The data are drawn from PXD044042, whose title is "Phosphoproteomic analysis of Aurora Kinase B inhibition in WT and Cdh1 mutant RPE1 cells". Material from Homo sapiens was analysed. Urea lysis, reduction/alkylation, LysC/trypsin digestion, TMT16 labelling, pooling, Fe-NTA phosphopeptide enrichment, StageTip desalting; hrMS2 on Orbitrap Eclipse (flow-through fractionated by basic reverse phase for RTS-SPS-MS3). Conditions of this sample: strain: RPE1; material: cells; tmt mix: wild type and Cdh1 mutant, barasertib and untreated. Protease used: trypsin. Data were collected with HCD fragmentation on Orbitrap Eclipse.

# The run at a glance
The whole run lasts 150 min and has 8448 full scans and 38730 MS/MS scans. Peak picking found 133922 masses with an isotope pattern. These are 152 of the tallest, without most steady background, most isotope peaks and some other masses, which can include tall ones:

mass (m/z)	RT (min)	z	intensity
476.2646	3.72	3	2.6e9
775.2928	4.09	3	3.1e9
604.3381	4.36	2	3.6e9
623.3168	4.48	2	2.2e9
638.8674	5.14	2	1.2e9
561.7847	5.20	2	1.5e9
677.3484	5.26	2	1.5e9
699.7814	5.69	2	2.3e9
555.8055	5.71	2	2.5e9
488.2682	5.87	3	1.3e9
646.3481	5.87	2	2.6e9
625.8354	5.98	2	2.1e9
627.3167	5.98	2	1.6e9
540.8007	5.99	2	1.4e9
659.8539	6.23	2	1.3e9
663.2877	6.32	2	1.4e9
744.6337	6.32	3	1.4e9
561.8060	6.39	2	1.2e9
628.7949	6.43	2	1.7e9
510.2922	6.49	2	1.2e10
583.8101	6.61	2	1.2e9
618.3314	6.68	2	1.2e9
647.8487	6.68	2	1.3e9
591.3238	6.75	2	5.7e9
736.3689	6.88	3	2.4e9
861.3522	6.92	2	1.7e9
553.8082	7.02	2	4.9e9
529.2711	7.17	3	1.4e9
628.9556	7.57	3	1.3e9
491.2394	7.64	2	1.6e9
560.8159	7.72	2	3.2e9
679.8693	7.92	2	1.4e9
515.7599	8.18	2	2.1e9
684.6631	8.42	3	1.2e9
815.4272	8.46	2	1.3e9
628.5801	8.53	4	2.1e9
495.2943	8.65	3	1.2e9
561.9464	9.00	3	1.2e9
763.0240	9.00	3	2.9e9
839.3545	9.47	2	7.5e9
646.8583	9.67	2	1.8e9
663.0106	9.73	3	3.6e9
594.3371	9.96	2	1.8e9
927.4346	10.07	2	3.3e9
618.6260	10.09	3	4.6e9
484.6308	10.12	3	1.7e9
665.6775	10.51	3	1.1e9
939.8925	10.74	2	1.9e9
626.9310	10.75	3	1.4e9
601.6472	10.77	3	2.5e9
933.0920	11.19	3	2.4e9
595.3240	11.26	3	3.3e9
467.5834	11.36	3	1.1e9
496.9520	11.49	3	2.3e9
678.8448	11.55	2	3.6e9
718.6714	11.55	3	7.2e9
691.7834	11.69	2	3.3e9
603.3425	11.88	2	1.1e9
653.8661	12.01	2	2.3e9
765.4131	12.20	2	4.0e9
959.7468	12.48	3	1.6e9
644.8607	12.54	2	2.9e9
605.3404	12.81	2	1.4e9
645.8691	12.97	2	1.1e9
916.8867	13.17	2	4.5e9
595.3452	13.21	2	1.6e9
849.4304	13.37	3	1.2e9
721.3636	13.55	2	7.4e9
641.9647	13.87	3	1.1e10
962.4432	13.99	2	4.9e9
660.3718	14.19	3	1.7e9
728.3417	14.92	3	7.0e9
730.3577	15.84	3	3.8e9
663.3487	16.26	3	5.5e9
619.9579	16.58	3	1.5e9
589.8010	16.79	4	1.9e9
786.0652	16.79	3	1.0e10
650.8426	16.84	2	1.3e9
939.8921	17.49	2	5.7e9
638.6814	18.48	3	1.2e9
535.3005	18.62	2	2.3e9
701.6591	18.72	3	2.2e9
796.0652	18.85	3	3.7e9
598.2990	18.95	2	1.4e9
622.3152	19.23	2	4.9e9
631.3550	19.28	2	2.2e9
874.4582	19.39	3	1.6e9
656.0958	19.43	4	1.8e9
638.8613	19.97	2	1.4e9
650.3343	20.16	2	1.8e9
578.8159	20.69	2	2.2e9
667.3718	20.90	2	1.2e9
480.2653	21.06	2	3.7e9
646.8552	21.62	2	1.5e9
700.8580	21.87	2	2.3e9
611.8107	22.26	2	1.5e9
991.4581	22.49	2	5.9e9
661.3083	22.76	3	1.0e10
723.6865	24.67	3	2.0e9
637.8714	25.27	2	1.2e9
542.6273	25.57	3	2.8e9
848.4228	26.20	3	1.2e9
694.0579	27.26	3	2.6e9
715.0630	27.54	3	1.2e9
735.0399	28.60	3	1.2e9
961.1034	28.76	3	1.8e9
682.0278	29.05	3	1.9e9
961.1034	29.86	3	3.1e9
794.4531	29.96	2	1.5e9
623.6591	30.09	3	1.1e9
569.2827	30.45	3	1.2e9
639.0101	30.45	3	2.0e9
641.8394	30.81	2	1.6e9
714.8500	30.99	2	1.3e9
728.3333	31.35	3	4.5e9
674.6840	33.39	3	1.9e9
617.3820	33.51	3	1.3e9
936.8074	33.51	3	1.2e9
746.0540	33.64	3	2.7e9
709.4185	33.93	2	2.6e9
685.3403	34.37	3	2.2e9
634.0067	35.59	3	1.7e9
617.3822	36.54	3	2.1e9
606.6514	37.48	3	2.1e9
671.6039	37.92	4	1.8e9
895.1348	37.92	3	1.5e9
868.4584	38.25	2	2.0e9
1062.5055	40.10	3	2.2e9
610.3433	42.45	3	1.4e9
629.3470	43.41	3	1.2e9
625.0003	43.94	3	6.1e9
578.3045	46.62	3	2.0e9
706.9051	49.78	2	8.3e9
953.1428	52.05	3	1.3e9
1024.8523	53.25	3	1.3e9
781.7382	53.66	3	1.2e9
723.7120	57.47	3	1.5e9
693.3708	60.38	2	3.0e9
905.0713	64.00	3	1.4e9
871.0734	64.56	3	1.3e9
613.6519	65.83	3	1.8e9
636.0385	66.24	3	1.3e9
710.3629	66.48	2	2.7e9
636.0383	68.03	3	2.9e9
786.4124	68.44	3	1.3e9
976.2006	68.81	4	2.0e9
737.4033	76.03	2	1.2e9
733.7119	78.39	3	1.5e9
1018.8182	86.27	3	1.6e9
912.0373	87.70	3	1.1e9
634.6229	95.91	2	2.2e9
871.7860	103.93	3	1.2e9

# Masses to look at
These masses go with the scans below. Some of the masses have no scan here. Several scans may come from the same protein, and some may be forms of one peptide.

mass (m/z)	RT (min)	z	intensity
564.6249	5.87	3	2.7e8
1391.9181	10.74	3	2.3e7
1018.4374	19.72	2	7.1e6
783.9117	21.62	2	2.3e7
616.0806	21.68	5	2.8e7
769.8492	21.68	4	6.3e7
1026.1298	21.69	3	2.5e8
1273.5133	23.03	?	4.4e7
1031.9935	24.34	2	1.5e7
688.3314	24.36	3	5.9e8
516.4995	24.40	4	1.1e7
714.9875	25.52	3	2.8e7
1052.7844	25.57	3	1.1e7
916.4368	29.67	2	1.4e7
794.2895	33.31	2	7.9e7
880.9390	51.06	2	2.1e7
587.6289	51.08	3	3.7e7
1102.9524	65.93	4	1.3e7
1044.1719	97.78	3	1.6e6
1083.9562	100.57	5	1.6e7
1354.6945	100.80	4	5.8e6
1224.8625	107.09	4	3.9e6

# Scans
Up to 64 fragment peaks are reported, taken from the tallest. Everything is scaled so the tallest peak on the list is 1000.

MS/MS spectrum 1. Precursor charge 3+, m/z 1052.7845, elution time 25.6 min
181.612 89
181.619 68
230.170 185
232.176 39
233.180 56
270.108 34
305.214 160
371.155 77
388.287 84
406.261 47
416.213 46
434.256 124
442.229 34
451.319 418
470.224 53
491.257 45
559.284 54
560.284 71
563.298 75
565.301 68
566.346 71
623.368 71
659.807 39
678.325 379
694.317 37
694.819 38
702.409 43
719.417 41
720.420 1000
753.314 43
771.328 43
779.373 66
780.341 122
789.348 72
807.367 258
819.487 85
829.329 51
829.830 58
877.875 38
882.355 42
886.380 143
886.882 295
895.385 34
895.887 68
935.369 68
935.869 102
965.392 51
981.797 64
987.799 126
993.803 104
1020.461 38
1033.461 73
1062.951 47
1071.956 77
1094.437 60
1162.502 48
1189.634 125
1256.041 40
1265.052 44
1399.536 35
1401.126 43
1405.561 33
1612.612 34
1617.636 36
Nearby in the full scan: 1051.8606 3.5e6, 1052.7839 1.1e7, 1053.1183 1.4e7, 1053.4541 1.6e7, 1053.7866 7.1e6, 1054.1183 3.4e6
Proposed peptides:
* (+304.21)-EEDEPEERS(+79.97)GDET(+79.97)PGSEVPGDK(+304.21) (confidence 0.98)
Source protein: Heterogeneous nuclear ribonucleoprotein U-like protein 2 (HNRNPUL2, Q1KMD3)
Identified fragments:
y1	451.319
y2	566.346
y3	623.368
y4	720.420
y5	819.487
y9	1189.634
b1	434.256
b2	563.298
b3	678.325
b4	807.367
b6	1033.461
b7	1162.502
b8^2	659.807
b11^2	829.329
y4-H2O	702.409
b9-H3PO4^2	694.317
b11-H3PO4^2	780.341
b13-H3PO4^2	935.369
a1	406.261
a4	779.373
PGD internal	270.108
PGSE internal	371.155
PGSEV internal	470.224
cleaved tag	305.214
b9-H3PO4^2 M+1	694.819
b11^2 M+1	829.830
b13-H3PO4^2 M+1	935.869

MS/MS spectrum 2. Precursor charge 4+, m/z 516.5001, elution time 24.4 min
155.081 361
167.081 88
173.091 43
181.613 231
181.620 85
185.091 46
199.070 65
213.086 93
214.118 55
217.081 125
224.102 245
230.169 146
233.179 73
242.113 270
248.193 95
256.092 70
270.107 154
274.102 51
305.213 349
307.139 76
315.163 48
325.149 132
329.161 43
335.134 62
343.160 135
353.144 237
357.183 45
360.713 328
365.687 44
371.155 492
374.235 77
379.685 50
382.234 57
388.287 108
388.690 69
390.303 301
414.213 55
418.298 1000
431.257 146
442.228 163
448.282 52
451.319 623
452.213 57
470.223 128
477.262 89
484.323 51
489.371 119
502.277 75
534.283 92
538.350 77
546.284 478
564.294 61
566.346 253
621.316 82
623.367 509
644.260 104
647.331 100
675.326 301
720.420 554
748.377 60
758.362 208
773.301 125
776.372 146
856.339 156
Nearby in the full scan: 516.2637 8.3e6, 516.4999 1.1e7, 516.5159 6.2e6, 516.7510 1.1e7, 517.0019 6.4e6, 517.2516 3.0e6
Compared with scan 1, the neutral mass is about 1093.36 Da lighter. Shared peaks include that scan's y1, y2, y3 and y4.
Proposed peptides:
* (+304.21)-S(+79.97)GDETPGSEVPGDK(+304.21) (confidence 0.99)
Source protein: Heterogeneous nuclear ribonucleoprotein U-like protein 2 (HNRNPUL2, Q1KMD3)
Identified fragments:
y1	451.319
y2	566.346
y3	623.367
y4	720.420
y4^2	360.713
b3	644.260
b4	773.301
b2-H3PO4	431.257
b3-H3PO4	546.284
b4-H3PO4	675.326
b5-H3PO4	776.372
b5-H2O	856.339
PGS-H2O internal	224.102
PGS internal	242.113
GSE-H2O internal	256.092
PGD internal	270.107
GSE internal	274.102
TPGS internal	343.160
PGSE internal	371.155
PGSEV internal	470.223
cleaved tag	305.213

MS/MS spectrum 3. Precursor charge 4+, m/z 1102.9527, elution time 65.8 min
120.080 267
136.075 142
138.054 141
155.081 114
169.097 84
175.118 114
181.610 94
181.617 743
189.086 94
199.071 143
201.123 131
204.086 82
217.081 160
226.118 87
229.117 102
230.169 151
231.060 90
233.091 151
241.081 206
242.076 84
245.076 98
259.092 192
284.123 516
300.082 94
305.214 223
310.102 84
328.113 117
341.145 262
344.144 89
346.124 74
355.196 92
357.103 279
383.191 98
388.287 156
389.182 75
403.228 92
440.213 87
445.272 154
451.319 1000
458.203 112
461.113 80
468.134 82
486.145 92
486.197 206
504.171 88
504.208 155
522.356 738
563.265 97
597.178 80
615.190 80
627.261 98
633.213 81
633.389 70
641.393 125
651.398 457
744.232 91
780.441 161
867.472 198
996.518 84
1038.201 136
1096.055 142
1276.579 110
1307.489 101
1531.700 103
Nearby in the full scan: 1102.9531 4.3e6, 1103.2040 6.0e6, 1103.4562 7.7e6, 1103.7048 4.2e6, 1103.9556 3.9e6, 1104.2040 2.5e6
Proposed peptides: unidentified

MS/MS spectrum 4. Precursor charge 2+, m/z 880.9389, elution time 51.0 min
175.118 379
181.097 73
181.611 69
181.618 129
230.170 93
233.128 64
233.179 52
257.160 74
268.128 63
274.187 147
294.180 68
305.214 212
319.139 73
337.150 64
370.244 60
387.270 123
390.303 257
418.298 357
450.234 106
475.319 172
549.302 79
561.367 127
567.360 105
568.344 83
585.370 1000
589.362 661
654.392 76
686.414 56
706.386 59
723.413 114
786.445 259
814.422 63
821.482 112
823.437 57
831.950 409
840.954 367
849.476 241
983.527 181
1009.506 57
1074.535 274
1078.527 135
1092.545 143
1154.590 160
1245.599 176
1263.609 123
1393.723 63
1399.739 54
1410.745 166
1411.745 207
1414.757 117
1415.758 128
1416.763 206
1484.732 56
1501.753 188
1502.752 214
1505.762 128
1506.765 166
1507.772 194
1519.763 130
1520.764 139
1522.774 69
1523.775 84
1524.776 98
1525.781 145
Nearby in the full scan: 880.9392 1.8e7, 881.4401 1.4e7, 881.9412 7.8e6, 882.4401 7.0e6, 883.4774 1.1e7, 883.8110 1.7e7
Proposed peptides:
* (+304.21)-LGNPYC(+57.02)S(+79.97)PTLVR (confidence 0.99)
Source protein: SH2 domain-containing protein 5 (SH2D5, Q6ZV89)
Identified fragments:
y1	175.118
y2	274.187
y3	387.270
y5	585.370
b1	418.298
b2	475.319
b3	589.362
b4	686.414
b5	849.476
b6	1009.506
y2-NH3	257.160
y3-NH3	370.244
y5-H2O	567.360
y5-NH3	568.344
y6-H3PO4	654.392
y7-H3PO4	814.422
y9-H3PO4	1074.535
y11-H3PO4	1245.599
b7-H3PO4	1078.527
a1	390.303
a3	561.367
a5	821.482
p-H3PO4^2	831.950
cleaved tag	305.214

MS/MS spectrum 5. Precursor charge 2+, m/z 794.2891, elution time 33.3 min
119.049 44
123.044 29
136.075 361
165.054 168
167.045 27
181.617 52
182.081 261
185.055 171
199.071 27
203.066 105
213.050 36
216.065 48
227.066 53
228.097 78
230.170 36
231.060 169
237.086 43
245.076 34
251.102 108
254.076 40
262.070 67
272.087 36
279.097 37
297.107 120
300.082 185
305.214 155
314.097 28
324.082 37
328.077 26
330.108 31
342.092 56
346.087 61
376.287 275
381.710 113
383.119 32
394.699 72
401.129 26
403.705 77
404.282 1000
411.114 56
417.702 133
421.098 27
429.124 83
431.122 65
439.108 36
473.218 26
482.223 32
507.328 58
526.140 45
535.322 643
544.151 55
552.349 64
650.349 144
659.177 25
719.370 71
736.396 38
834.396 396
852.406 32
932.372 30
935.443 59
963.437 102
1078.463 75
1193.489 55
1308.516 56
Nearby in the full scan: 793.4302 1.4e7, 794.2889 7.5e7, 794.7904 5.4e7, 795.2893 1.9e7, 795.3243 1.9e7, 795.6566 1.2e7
Proposed peptides:
* (+304.21)-VMDS(+79.97)DEDDDY (confidence 0.99)
Source protein: Programmed cell death protein 5 (PDCD5, O14737)
Identified fragments:
y1	182.081
y2	297.107
b1	404.282
b2	535.322
b3	650.349
b5	932.372
y2-H2O	279.097
b4-H3PO4	719.370
b5-H3PO4	834.396
b6-H3PO4	963.437
b7-H3PO4	1078.463
b8-H3PO4	1193.489
b9-H3PO4	1308.516
a1	376.287
a2	507.328
DD-CO internal	203.066
DE-H2O internal	227.066
DD internal	231.060
DE internal	245.076
DDD internal	346.087
imm(Y)	136.075
cleaved tag	305.214

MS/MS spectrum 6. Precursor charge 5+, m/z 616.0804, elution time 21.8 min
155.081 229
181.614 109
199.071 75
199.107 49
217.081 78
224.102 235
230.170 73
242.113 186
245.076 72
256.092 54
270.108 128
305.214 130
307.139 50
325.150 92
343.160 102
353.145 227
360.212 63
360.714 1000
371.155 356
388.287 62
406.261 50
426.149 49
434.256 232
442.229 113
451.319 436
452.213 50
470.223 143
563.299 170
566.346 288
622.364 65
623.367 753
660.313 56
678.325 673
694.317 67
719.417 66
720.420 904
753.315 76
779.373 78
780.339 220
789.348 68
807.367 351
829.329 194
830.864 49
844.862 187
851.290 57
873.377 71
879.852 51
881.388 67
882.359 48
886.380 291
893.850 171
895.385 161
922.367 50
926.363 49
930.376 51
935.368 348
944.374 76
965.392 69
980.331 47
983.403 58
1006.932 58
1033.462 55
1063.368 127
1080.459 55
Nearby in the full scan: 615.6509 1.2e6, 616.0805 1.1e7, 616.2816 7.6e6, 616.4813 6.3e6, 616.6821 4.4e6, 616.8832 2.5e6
Relative to scan 1, the neutral mass is about 79.97 Da lighter. The peaks in common include that scan's b3, b4, b6, b11^2, y1, y2, y3 and y4.
Proposed peptides:
* (+304.21)-EEDEPEERS(+79.97)GDETPGSEVPGDK(+304.21) (confidence 0.99)
Source protein: Heterogeneous nuclear ribonucleoprotein U-like protein 2 (HNRNPUL2, Q1KMD3)
Identified fragments:
y1	451.319
y2	566.346
y3	623.367
y4	720.420
y4^2	360.714
b1	434.256
b2	563.299
b3	678.325
b4	807.367
b6	1033.462
b11^2	829.329
b12^2	893.850
b13^2	944.374
b3-H2O	660.313
b9-H3PO4^2	694.317
b11-H3PO4^2	780.339
b12-H3PO4^2	844.862
b13-H3PO4^2	895.385
b13-H2O^2	935.368
b17-H3PO4^2	1080.459
a1	406.261
a4	779.373
PG internal	155.081
SE-H2O internal	199.071
TP internal	199.107
SE internal	217.081
PGS-H2O internal	224.102
PGS internal	242.113
ED internal	245.076
PGD internal	270.108
TPGS internal	343.160
PGSE internal	371.155
PGSEV internal	470.223
cleaved tag	305.214

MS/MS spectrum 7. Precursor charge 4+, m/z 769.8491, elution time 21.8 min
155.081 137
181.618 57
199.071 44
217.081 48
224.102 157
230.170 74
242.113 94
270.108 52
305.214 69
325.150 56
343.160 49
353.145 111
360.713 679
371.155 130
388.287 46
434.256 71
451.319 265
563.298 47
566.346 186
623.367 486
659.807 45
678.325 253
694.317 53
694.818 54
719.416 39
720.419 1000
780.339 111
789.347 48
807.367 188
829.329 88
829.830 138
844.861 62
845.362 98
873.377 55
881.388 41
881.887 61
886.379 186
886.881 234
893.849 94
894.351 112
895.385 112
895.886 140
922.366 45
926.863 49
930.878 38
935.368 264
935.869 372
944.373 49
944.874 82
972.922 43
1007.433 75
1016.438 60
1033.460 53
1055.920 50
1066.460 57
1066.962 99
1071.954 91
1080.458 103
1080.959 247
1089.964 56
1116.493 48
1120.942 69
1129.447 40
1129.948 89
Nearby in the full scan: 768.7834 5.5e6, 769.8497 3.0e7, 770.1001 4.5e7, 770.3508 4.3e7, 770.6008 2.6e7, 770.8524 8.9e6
Same neutral mass as scan 6, in a different charge state and at about the same time. The peaks in common include that scan's b11^2, b12^2, b13^2, y1, y2, y3, y4 and y4^2.
Proposed peptides:
* (+304.21)-EEDEPEERS(+79.97)GDETPGSEVPGDK(+304.21) (confidence 0.99)
Source protein: Heterogeneous nuclear ribonucleoprotein U-like protein 2 (HNRNPUL2, Q1KMD3)
Identified fragments:
y1	451.319
y2	566.346
y3	623.367
y4	720.419
y4^2	360.713
b1	434.256
b2	563.298
b3	678.325
b4	807.367
b6	1033.460
b8^2	659.807
b11^2	829.329
b12^2	893.849
b13^2	944.373
b17^2	1129.447
b9-H3PO4^2	694.317
b11-H3PO4^2	780.339
b12-H3PO4^2	844.861
b13-H3PO4^2	895.385
b13-H2O^2	935.368
b13-NH3^2	935.869
b16-H2O^2	1055.920
b17-H3PO4^2	1080.458
b17-NH3^2	1120.942
PG internal	155.081
SE-H2O internal	199.071
SE internal	217.081
PGS-H2O internal	224.102
PGS internal	242.113
PGD internal	270.108
TPGS internal	343.160
PGSE internal	371.155
cleaved tag	305.214
b9-H3PO4^2 M+1	694.818
b11^2 M+1	829.830
b12-H3PO4^2 M+1	845.362
b12^2 M+1	894.351
b13-H3PO4^2 M+1	895.886
b13^2 M+1	944.874
b17-H3PO4^2 M+1	1080.959
b17^2 M+1	1129.948

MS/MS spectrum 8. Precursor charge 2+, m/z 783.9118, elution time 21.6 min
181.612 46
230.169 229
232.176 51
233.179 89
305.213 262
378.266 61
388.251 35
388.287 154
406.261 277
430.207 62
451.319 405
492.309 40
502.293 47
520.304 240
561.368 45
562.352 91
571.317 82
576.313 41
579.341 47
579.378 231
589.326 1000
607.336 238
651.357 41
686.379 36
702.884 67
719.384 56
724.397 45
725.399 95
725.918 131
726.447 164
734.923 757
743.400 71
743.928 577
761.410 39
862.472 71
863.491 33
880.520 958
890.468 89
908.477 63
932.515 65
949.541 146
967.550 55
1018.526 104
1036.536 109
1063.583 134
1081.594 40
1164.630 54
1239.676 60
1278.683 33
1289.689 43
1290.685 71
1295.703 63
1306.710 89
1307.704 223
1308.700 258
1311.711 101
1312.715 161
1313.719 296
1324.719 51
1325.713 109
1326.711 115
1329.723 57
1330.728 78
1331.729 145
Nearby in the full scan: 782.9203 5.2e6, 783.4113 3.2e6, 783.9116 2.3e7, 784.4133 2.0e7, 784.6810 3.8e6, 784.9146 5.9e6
Proposed peptides:
* (+304.21)-TNS(+79.97)PGFQK(+304.21) (confidence 0.99)
Source protein: RNA-binding protein 26 (RBM26, Q5T8P6)
Identified fragments:
y1	451.319
y2	579.378
y3	726.447
y5	880.520
b1	406.261
b2	520.304
y2-H2O	561.368
y2-NH3	562.352
y5-NH3	863.491
y6-H3PO4	949.541
y7-H3PO4	1063.583
b2-H2O	502.293
b3-H3PO4	589.326
b4-H3PO4	686.379
b5-H3PO4	743.400
b6-H3PO4	890.468
b7-H3PO4	1018.526
a1	378.266
a2	492.309
p-H3PO4^2	734.923
PGFQ internal	430.207
cleaved tag	305.213

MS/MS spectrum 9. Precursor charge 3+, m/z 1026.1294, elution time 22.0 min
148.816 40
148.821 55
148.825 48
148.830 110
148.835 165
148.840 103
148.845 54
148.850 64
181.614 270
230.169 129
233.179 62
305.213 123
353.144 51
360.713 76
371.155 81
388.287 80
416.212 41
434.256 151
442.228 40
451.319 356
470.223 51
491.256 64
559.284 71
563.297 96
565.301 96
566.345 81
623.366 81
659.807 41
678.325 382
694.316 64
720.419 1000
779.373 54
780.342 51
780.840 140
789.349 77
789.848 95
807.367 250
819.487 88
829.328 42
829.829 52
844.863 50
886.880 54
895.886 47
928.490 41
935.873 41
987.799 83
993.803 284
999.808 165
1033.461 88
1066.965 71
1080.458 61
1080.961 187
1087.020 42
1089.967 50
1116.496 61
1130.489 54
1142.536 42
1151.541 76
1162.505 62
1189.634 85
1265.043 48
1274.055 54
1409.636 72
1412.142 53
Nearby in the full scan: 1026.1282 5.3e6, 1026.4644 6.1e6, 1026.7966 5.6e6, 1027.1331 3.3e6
The same neutral mass as scan 6, in a different charge state and at about the same time. Recurring here: that scan's b4, b6, b11^2, y1, y2, y3, y4 and y4^2.
Proposed peptides:
* (+304.21)-EEDEPEERS(+79.97)GDETPGSEVPGDK(+304.21) (confidence 0.99)
Source protein: Heterogeneous nuclear ribonucleoprotein U-like protein 2 (HNRNPUL2, Q1KMD3)
Identified fragments:
y1	451.319
y2	566.345
y3	623.366
y4	720.419
y4^2	360.713
y5	819.487
y9	1189.634
b1	434.256
b2	563.297
b3	678.325
b4	807.367
b6	1033.461
b7	1162.505
b8^2	659.807
b11^2	829.328
b9-H3PO4^2	694.316
b11-H3PO4^2	780.342
b12-H3PO4^2	844.863
b17-H3PO4^2	1080.458
a4	779.373
PGSE internal	371.155
PGSEV internal	470.223
cleaved tag	305.213
b11^2 M+1	829.829

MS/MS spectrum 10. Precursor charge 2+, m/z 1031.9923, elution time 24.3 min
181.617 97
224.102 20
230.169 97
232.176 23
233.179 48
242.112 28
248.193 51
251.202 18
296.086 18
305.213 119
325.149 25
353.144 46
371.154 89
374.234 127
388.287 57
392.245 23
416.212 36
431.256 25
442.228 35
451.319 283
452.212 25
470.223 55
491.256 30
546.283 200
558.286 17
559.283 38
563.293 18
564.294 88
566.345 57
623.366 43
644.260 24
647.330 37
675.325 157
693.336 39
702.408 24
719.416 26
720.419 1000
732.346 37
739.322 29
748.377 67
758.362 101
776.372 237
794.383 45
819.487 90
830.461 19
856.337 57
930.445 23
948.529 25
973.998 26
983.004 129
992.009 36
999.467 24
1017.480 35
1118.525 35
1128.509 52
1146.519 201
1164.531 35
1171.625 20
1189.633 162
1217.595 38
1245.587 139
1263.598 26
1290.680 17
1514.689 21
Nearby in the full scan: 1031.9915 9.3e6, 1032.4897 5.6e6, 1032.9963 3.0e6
The same neutral mass as scan 2, at another charge and at about the same time. Shared peaks include scan 2's b3, y1, y2, y3 and y4.
Proposed peptides:
* (+304.21)-S(+79.97)GDETPGSEVPGDK(+304.21) (confidence 0.98)
Source protein: Heterogeneous nuclear ribonucleoprotein U-like protein 2 (HNRNPUL2, Q1KMD3)
Identified fragments:
y1	451.319
y2	566.345
y3	623.366
y4	720.419
y5	819.487
y6	948.529
y9	1189.633
y10	1290.680
b3	644.260
y4-H2O	702.408
y9-H2O	1171.625
b2-H3PO4	431.256
b3-H3PO4	546.283
b4-H3PO4	675.325
b5-H3PO4	776.372
b5-H2O	856.337
b7-H3PO4	930.445
b8-H3PO4	1017.480
b9-H3PO4	1146.519
b10-H3PO4	1245.587
b13-H3PO4	1514.689
p-H3PO4^2	983.004
PGS-H2O internal	224.102
PGS internal	242.112
PGSE internal	371.154
PGSEV internal	470.223
cleaved tag	305.213

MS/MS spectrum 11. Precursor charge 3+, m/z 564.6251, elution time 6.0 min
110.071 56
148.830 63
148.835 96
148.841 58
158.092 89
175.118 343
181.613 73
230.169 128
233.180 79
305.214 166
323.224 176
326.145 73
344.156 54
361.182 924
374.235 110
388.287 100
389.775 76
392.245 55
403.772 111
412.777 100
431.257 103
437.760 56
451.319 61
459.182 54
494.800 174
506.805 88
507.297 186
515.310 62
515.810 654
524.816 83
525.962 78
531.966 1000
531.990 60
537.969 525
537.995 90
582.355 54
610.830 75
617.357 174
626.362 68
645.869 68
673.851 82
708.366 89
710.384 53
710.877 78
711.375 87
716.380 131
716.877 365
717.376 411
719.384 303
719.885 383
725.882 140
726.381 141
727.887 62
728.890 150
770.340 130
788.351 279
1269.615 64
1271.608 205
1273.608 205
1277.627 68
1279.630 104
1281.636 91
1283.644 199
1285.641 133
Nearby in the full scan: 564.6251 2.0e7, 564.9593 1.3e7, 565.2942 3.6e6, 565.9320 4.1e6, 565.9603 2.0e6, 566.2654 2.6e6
Proposed peptides:
* (+304.21)-S(+79.97)K(+304.21)PAGSDGER (confidence 0.85)
* (+304.21)-SK(+304.21)PAGS(+79.97)DGER (confidence 0.15)
Source protein: Heterogeneous nuclear ribonucleoprotein U-like protein 2 (HNRNPUL2, Q1KMD3)
Identified fragments (top candidate):
y1	175.118
y3	361.182
y8	788.351
y9^2	610.830
y1-NH3	158.092
y3-NH3	344.156
y4-NH3	459.182
y8-H2O	770.340
b2-H3PO4^2	403.772
b7-H3PO4^2	617.357
b8-H3PO4^2	645.869
b9-H3PO4^2	710.384
p-H3PO4^3	531.966
cleaved tag	305.214

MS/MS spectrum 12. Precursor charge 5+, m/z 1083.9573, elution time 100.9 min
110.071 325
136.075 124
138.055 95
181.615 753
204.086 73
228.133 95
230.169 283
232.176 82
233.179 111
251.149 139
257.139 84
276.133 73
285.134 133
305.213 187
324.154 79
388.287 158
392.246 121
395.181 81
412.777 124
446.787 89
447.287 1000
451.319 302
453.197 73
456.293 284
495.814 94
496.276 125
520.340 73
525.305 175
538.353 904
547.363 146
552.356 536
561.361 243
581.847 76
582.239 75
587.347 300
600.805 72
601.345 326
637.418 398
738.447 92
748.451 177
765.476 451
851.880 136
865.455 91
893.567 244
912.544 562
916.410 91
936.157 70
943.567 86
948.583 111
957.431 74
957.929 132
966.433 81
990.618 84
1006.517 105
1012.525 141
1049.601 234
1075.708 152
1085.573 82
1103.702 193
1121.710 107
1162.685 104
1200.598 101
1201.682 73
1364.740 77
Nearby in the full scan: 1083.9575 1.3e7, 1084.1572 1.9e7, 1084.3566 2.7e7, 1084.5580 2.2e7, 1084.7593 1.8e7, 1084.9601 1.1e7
Proposed peptides:
* (+304.21)-SK(+304.21)S(+79.97)PLPPEEEAK(+304.21)DEEEDQTLVNLDTYTSDLHFQVSK(+304.21) (confidence 0.90)
Source protein: Heterogeneous nuclear ribonucleoprotein U-like protein 2 (HNRNPUL2, Q1KMD3)
Identified fragments:
y1	451.319
y2	538.353
y3	637.418
y4	765.476
y5	912.544
y6	1049.601
y6^2	525.305
y7	1162.685
y7^2	581.847
y9	1364.740
y12^2	865.455
b1	392.246
b2^2	412.777
b3^2	496.276
b5	1201.682
b5^2	601.345
y2-H2O	520.340
y4-NH3	748.451
b3-H3PO4	893.567
b3-H3PO4^2	447.287
b4-H3PO4	990.618
b4-H3PO4^2	495.814
b5-H3PO4	1103.702
b5-H3PO4^2	552.356
NL internal	228.133
LH internal	251.149
HF-CO internal	257.139
FQ internal	276.133
HF internal	285.134
PPE internal	324.154
PPEE internal	453.197
PPEEE internal	582.239
imm(H)	110.071
imm(Y)	136.075
cleaved tag	305.213

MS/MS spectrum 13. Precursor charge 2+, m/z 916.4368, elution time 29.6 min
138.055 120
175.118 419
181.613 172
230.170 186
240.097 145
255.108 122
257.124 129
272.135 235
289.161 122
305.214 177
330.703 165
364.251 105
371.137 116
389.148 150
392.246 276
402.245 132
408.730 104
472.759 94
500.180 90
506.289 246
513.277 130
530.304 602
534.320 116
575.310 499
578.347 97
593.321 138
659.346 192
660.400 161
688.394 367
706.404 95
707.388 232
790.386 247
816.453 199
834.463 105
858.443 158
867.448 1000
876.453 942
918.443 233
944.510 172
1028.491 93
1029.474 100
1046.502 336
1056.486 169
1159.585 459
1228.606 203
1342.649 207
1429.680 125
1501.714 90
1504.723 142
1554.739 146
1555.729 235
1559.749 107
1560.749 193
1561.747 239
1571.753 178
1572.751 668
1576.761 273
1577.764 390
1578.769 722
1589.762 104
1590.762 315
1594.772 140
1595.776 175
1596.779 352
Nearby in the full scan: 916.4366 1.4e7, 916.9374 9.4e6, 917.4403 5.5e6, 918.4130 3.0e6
Proposed peptides:
* (+304.21)-SNS(+79.97)IQQMEQLNR (confidence 0.99)
Source protein: E3 ubiquitin-protein ligase HECW2 (HECW2, Q9P2P5)
Identified fragments:
y1	175.118
y2	289.161
y3	402.245
y4	530.304
y5	659.346
y6	790.386
y7	918.443
y8	1046.502
y9	1159.585
b1	392.246
b2	506.289
y2-NH3	272.135
y4-NH3	513.277
y8-H2O	1028.491
y8-NH3	1029.474
y10-H3PO4	1228.606
y11-H3PO4	1342.649
b3-H3PO4	575.310
b4-H3PO4	688.394
b5-H3PO4	816.453
b6-H3PO4	944.510
a1	364.251
p-H3PO4^2	867.448
QQ internal	257.124
QME-H2O internal	371.137
QME internal	389.148
cleaved tag	305.214

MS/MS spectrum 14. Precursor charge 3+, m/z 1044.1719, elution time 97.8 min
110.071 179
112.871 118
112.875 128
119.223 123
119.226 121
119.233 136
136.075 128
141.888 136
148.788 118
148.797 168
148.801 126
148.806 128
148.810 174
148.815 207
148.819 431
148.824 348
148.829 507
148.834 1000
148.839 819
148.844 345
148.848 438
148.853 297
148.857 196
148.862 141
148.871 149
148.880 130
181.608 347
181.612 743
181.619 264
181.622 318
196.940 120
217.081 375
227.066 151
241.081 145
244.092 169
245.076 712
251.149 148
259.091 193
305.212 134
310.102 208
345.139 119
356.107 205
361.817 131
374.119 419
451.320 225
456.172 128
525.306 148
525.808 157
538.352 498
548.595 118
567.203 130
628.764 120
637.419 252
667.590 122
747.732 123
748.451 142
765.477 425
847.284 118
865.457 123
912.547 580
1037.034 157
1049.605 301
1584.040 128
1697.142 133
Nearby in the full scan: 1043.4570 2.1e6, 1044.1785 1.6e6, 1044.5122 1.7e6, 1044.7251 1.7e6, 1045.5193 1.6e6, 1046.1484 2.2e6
Relative to scan 12, this peptide measures about 2285.26 Da lighter. Recurring here: scan 12's y1, y2, y3, y4, y5, y6, y6^2 and y12^2.
Proposed peptides:
* DEEEDQTLVNLDTYTSDLHFQVSK(+304.21) (confidence 0.90)
Source protein: Heterogeneous nuclear ribonucleoprotein U-like protein 2 (HNRNPUL2, Q1KMD3)
Identified fragments:
y1	451.320
y2	538.352
y3	637.419
y4	765.477
y5	912.547
y6	1049.605
y6^2	525.306
y12^2	865.457
b2	245.076
b3	374.119
y4-NH3	748.451
b2-H2O	227.066
b3-H2O	356.107
a2	217.081
DQT internal	345.139
imm(H)	110.071
imm(Y)	136.075
cleaved tag	305.212
y6^2 M+1	525.808

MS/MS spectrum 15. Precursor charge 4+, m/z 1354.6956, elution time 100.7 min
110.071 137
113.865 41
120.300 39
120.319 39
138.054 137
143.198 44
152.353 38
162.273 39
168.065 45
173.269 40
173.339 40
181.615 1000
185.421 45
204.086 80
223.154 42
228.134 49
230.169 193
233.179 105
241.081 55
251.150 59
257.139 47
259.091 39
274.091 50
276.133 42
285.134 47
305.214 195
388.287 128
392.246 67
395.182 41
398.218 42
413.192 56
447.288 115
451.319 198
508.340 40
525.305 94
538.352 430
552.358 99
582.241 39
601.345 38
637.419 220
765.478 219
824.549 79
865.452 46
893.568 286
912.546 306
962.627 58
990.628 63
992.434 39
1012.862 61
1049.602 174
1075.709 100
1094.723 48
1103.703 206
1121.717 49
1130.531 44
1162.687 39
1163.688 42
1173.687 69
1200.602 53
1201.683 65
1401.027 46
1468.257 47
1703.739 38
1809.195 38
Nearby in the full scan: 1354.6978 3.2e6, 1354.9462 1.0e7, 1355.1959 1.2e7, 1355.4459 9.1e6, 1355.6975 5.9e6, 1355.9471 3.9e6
The same neutral mass as scan 12, at another charge and at about the same time. The peaks in common include that scan's y2, y3, y4, y5, y6, y6^2, y7 and y12^2.
Proposed peptides:
* (+304.21)-SK(+304.21)S(+79.97)PLPPEEEAK(+304.21)DEEEDQTLVNLDTYTSDLHFQVSK(+304.21) (confidence 0.90)
Source protein: Heterogeneous nuclear ribonucleoprotein U-like protein 2 (HNRNPUL2, Q1KMD3)
Identified fragments:
y1	451.319
y2	538.352
y3	637.419
y4	765.478
y5	912.546
y6	1049.602
y6^2	525.305
y7	1162.687
y12^2	865.452
b1	392.246
b2	824.549
b5	1201.683
b5^2	601.345
b3-H3PO4	893.568
b3-H3PO4^2	447.288
b4-H3PO4	990.628
b5-H3PO4	1103.703
b5-H3PO4^2	552.358
a5	1173.687
LH-CO internal	223.154
NL internal	228.134
EE-H2O internal	241.081
LH internal	251.150
HF-CO internal	257.139
EE internal	259.091
FQ internal	276.133
HF internal	285.134
LHF internal	398.218
HFQ internal	413.192
PPEEE internal	582.241
imm(H)	110.071
cleaved tag	305.214
y7 M+1	1163.688

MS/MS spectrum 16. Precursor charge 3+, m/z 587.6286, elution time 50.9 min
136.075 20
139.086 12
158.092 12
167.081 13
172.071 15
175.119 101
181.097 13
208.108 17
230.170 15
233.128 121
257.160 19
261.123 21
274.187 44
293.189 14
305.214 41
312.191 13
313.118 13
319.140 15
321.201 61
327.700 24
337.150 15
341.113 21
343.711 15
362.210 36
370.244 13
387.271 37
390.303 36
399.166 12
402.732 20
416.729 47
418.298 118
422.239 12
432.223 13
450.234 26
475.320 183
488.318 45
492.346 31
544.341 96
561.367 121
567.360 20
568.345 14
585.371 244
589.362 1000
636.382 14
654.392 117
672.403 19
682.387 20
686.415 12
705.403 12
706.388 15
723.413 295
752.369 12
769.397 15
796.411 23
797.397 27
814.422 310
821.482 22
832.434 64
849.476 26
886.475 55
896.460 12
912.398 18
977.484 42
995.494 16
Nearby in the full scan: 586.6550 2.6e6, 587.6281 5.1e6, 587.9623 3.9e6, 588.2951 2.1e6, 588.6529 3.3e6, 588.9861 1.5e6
Same neutral mass as scan 4, in a different charge state and at about the same time. The peaks in common include scan 4's b2, b3, b4, b5, y1, y2, y3 and y5.
Proposed peptides:
* (+304.21)-LGNPYC(+57.02)S(+79.97)PTLVR (confidence 0.99)
Source protein: SH2 domain-containing protein 5 (SH2D5, Q6ZV89)
Identified fragments:
y1	175.119
y2	274.187
y3	387.271
y4	488.318
y5	585.371
y5^2	293.189
y6	752.369
y7	912.398
b1	418.298
b2	475.320
b3	589.362
b4	686.415
b5	849.476
y1-NH3	158.092
y2-NH3	257.160
y3-NH3	370.244
y5-H2O	567.360
y5-NH3	568.345
y6-H3PO4	654.392
y6-H3PO4^2	327.700
y7-H3PO4	814.422
y8-H3PO4	977.484
a1	390.303
a3	561.367
a5	821.482
GN internal	172.071
PY-CO internal	233.128
PY internal	261.123
PTL internal	312.191
imm(Y)	136.075
cleaved tag	305.214

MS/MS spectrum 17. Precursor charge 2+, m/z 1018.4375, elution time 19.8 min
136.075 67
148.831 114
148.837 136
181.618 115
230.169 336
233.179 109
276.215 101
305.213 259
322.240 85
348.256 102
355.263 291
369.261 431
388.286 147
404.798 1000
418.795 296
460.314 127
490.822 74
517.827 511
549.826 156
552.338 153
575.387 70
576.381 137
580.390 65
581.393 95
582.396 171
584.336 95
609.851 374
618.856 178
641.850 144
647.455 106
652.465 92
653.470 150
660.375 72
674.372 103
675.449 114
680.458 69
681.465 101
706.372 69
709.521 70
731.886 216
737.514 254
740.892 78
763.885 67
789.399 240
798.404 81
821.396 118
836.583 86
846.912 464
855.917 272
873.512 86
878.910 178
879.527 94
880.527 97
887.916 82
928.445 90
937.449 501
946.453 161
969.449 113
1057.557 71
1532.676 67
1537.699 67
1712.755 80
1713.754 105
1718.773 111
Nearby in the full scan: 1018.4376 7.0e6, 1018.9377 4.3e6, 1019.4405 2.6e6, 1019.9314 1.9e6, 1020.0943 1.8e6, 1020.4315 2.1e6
Proposed peptides:
* (+304.21)-K(+304.21)VM(+15.99)DS(+79.97)DEDDDY (confidence 0.90)
Source protein: Programmed cell death protein 5 (PDCD5, O14737)
Identified fragments:
b1	737.514
b2	836.583
b5-H3PO4^2	584.336
b6-H3PO4^2	641.850
b7-H3PO4^2	706.372
b8-H3PO4^2	763.885
b9-H3PO4^2	821.396
b10-H3PO4^2	878.910
a1	709.521
p-H3PO4^2	969.449
imm(Y)	136.075
cleaved tag	305.213

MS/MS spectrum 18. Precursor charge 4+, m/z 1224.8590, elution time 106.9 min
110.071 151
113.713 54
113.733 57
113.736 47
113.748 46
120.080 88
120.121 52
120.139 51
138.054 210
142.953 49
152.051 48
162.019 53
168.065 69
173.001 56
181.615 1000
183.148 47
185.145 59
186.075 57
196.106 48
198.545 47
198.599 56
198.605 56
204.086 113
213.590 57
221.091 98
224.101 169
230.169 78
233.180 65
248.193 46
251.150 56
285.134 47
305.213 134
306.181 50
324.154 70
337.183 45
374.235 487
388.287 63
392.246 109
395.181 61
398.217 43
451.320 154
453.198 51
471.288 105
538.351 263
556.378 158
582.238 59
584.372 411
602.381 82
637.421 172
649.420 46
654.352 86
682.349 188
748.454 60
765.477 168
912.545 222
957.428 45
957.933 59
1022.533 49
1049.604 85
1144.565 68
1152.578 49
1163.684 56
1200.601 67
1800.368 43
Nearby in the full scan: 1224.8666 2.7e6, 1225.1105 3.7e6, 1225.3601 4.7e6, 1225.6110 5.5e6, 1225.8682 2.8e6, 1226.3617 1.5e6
Against scan 12, this peptide measures about 519.34 Da lighter. The peaks in common include scan 12's y1, y2, y3, y4, y5 and y6. Moved by the same mass: that scan's b5 to 682.349 (b3 here).
Proposed peptides:
* (+304.21)-S(+79.97)PLPPEEEAK(+304.21)DEEEDQTLVNLDTYTSDLHFQVSK(+304.21) (confidence 0.60)
Source protein: Heterogeneous nuclear ribonucleoprotein U-like protein 2 (HNRNPUL2, Q1KMD3), if the peptide is right
Identified fragments:
y1	451.320
y2	538.351
y3	637.421
y4	765.477
y5	912.545
y6	1049.604
b3	682.349
y4-NH3	748.454
y4-H2O^2	374.235
b2-H3PO4	471.288
b3-H3PO4	584.372
a3	654.352
PPE internal	324.154
LHF internal	398.217
PPEE internal	453.198
PPEEE internal	582.238
imm(H)	110.071
imm(F)	120.080
cleaved tag	305.213

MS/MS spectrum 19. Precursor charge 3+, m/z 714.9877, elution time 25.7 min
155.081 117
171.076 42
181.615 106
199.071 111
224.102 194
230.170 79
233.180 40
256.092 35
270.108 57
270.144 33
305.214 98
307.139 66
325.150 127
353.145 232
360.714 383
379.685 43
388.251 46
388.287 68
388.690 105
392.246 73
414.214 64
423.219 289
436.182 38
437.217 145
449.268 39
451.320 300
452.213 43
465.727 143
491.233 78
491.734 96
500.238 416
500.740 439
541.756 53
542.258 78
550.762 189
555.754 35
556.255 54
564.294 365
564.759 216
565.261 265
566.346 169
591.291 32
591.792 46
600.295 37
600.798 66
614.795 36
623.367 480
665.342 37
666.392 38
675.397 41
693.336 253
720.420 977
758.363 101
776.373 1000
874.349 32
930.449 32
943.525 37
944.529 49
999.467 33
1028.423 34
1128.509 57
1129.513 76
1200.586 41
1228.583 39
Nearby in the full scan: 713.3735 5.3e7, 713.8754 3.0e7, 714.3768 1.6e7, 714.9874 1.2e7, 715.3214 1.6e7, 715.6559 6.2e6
Compared with scan 2, this peptide measures about 79.97 Da heavier. Recurring here: scan 2's y1, y2, y3, y4 and y4^2.
Proposed peptides:
* (+304.21)-SGDET(+79.97)PGS(+79.97)EVPGDK(+304.21) (confidence 0.99)
Source protein: Heterogeneous nuclear ribonucleoprotein U-like protein 2 (HNRNPUL2, Q1KMD3)
Identified fragments:
y1	451.320
y2	566.346
y3	623.367
y4	720.420
y4^2	360.714
b1	392.246
b2	449.268
b3	564.294
b4	693.336
b5	874.349
b7	1028.423
b5-H3PO4	776.373
b7-H3PO4	930.449
a4	665.342
PG internal	155.081
PGD internal	270.108
cleaved tag	305.214

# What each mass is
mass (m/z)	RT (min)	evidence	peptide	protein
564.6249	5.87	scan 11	(+304.21)-S(+79.97)K(+304.21)PAGSDGER (site uncertain)	HNRNPUL2
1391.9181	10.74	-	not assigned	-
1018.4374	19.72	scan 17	(+304.21)-K(+304.21)VM(+15.99)DS(+79.97)DEDDDY	PDCD5
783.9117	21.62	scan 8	(+304.21)-TNS(+79.97)PGFQK(+304.21)	RBM26
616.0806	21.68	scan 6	(+304.21)-EEDEPEERS(+79.97)GDETPGSEVPGDK(+304.21)	HNRNPUL2
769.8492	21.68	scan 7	(+304.21)-EEDEPEERS(+79.97)GDETPGSEVPGDK(+304.21)	HNRNPUL2
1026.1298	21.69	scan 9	(+304.21)-EEDEPEERS(+79.97)GDETPGSEVPGDK(+304.21)	HNRNPUL2
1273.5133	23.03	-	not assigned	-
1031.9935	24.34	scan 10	(+304.21)-S(+79.97)GDETPGSEVPGDK(+304.21)	HNRNPUL2
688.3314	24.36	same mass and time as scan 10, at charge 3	(+304.21)-S(+79.97)GDETPGSEVPGDK(+304.21)	HNRNPUL2
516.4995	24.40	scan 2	(+304.21)-S(+79.97)GDETPGSEVPGDK(+304.21)	HNRNPUL2
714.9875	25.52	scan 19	(+304.21)-SGDET(+79.97)PGS(+79.97)EVPGDK(+304.21)	HNRNPUL2
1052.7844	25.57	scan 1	(+304.21)-EEDEPEERS(+79.97)GDET(+79.97)PGSEVPGDK(+304.21)	HNRNPUL2
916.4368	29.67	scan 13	(+304.21)-SNS(+79.97)IQQMEQLNR	HECW2
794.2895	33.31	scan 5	(+304.21)-VMDS(+79.97)DEDDDY	PDCD5
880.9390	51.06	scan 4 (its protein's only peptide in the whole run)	(+304.21)-LGNPYC(+57.02)S(+79.97)PTLVR	SH2D5 (rests on one peptide)
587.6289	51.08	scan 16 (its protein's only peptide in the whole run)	(+304.21)-LGNPYC(+57.02)S(+79.97)PTLVR	SH2D5 (rests on one peptide)
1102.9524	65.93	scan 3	not assigned	-
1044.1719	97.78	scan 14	DEEEDQTLVNLDTYTSDLHFQVSK(+304.21)	HNRNPUL2
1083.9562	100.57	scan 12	(+304.21)-SK(+304.21)S(+79.97)PLPPEEEAK(+304.21)DEEEDQTLVNLDTYTSDLHFQVSK(+304.21)	HNRNPUL2
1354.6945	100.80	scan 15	(+304.21)-SK(+304.21)S(+79.97)PLPPEEEAK(+304.21)DEEEDQTLVNLDTYTSDLHFQVSK(+304.21)	HNRNPUL2
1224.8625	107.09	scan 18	(+304.21)-S(+79.97)PLPPEEEAK(+304.21)DEEEDQTLVNLDTYTSDLHFQVSK(+304.21) (uncertain)	HNRNPUL2, if the peptide is right

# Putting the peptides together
- Scans 1, 2, 6, 7, 9, 10, 11, 12, 14, 15 and 19: 5 peptides of Heterogeneous nuclear ribonucleoprotein U-like protein 2 (HNRNPUL2, Q1KMD3). These scans cover residues 153-174, 188-197 and 226-261 of its 747 residues. Scan 18 may belong here too.
- Scans 5 and 17: 2 peptides of Programmed cell death protein 5 (PDCD5, O14737). These scans cover residues 115-125 of its 125 residues.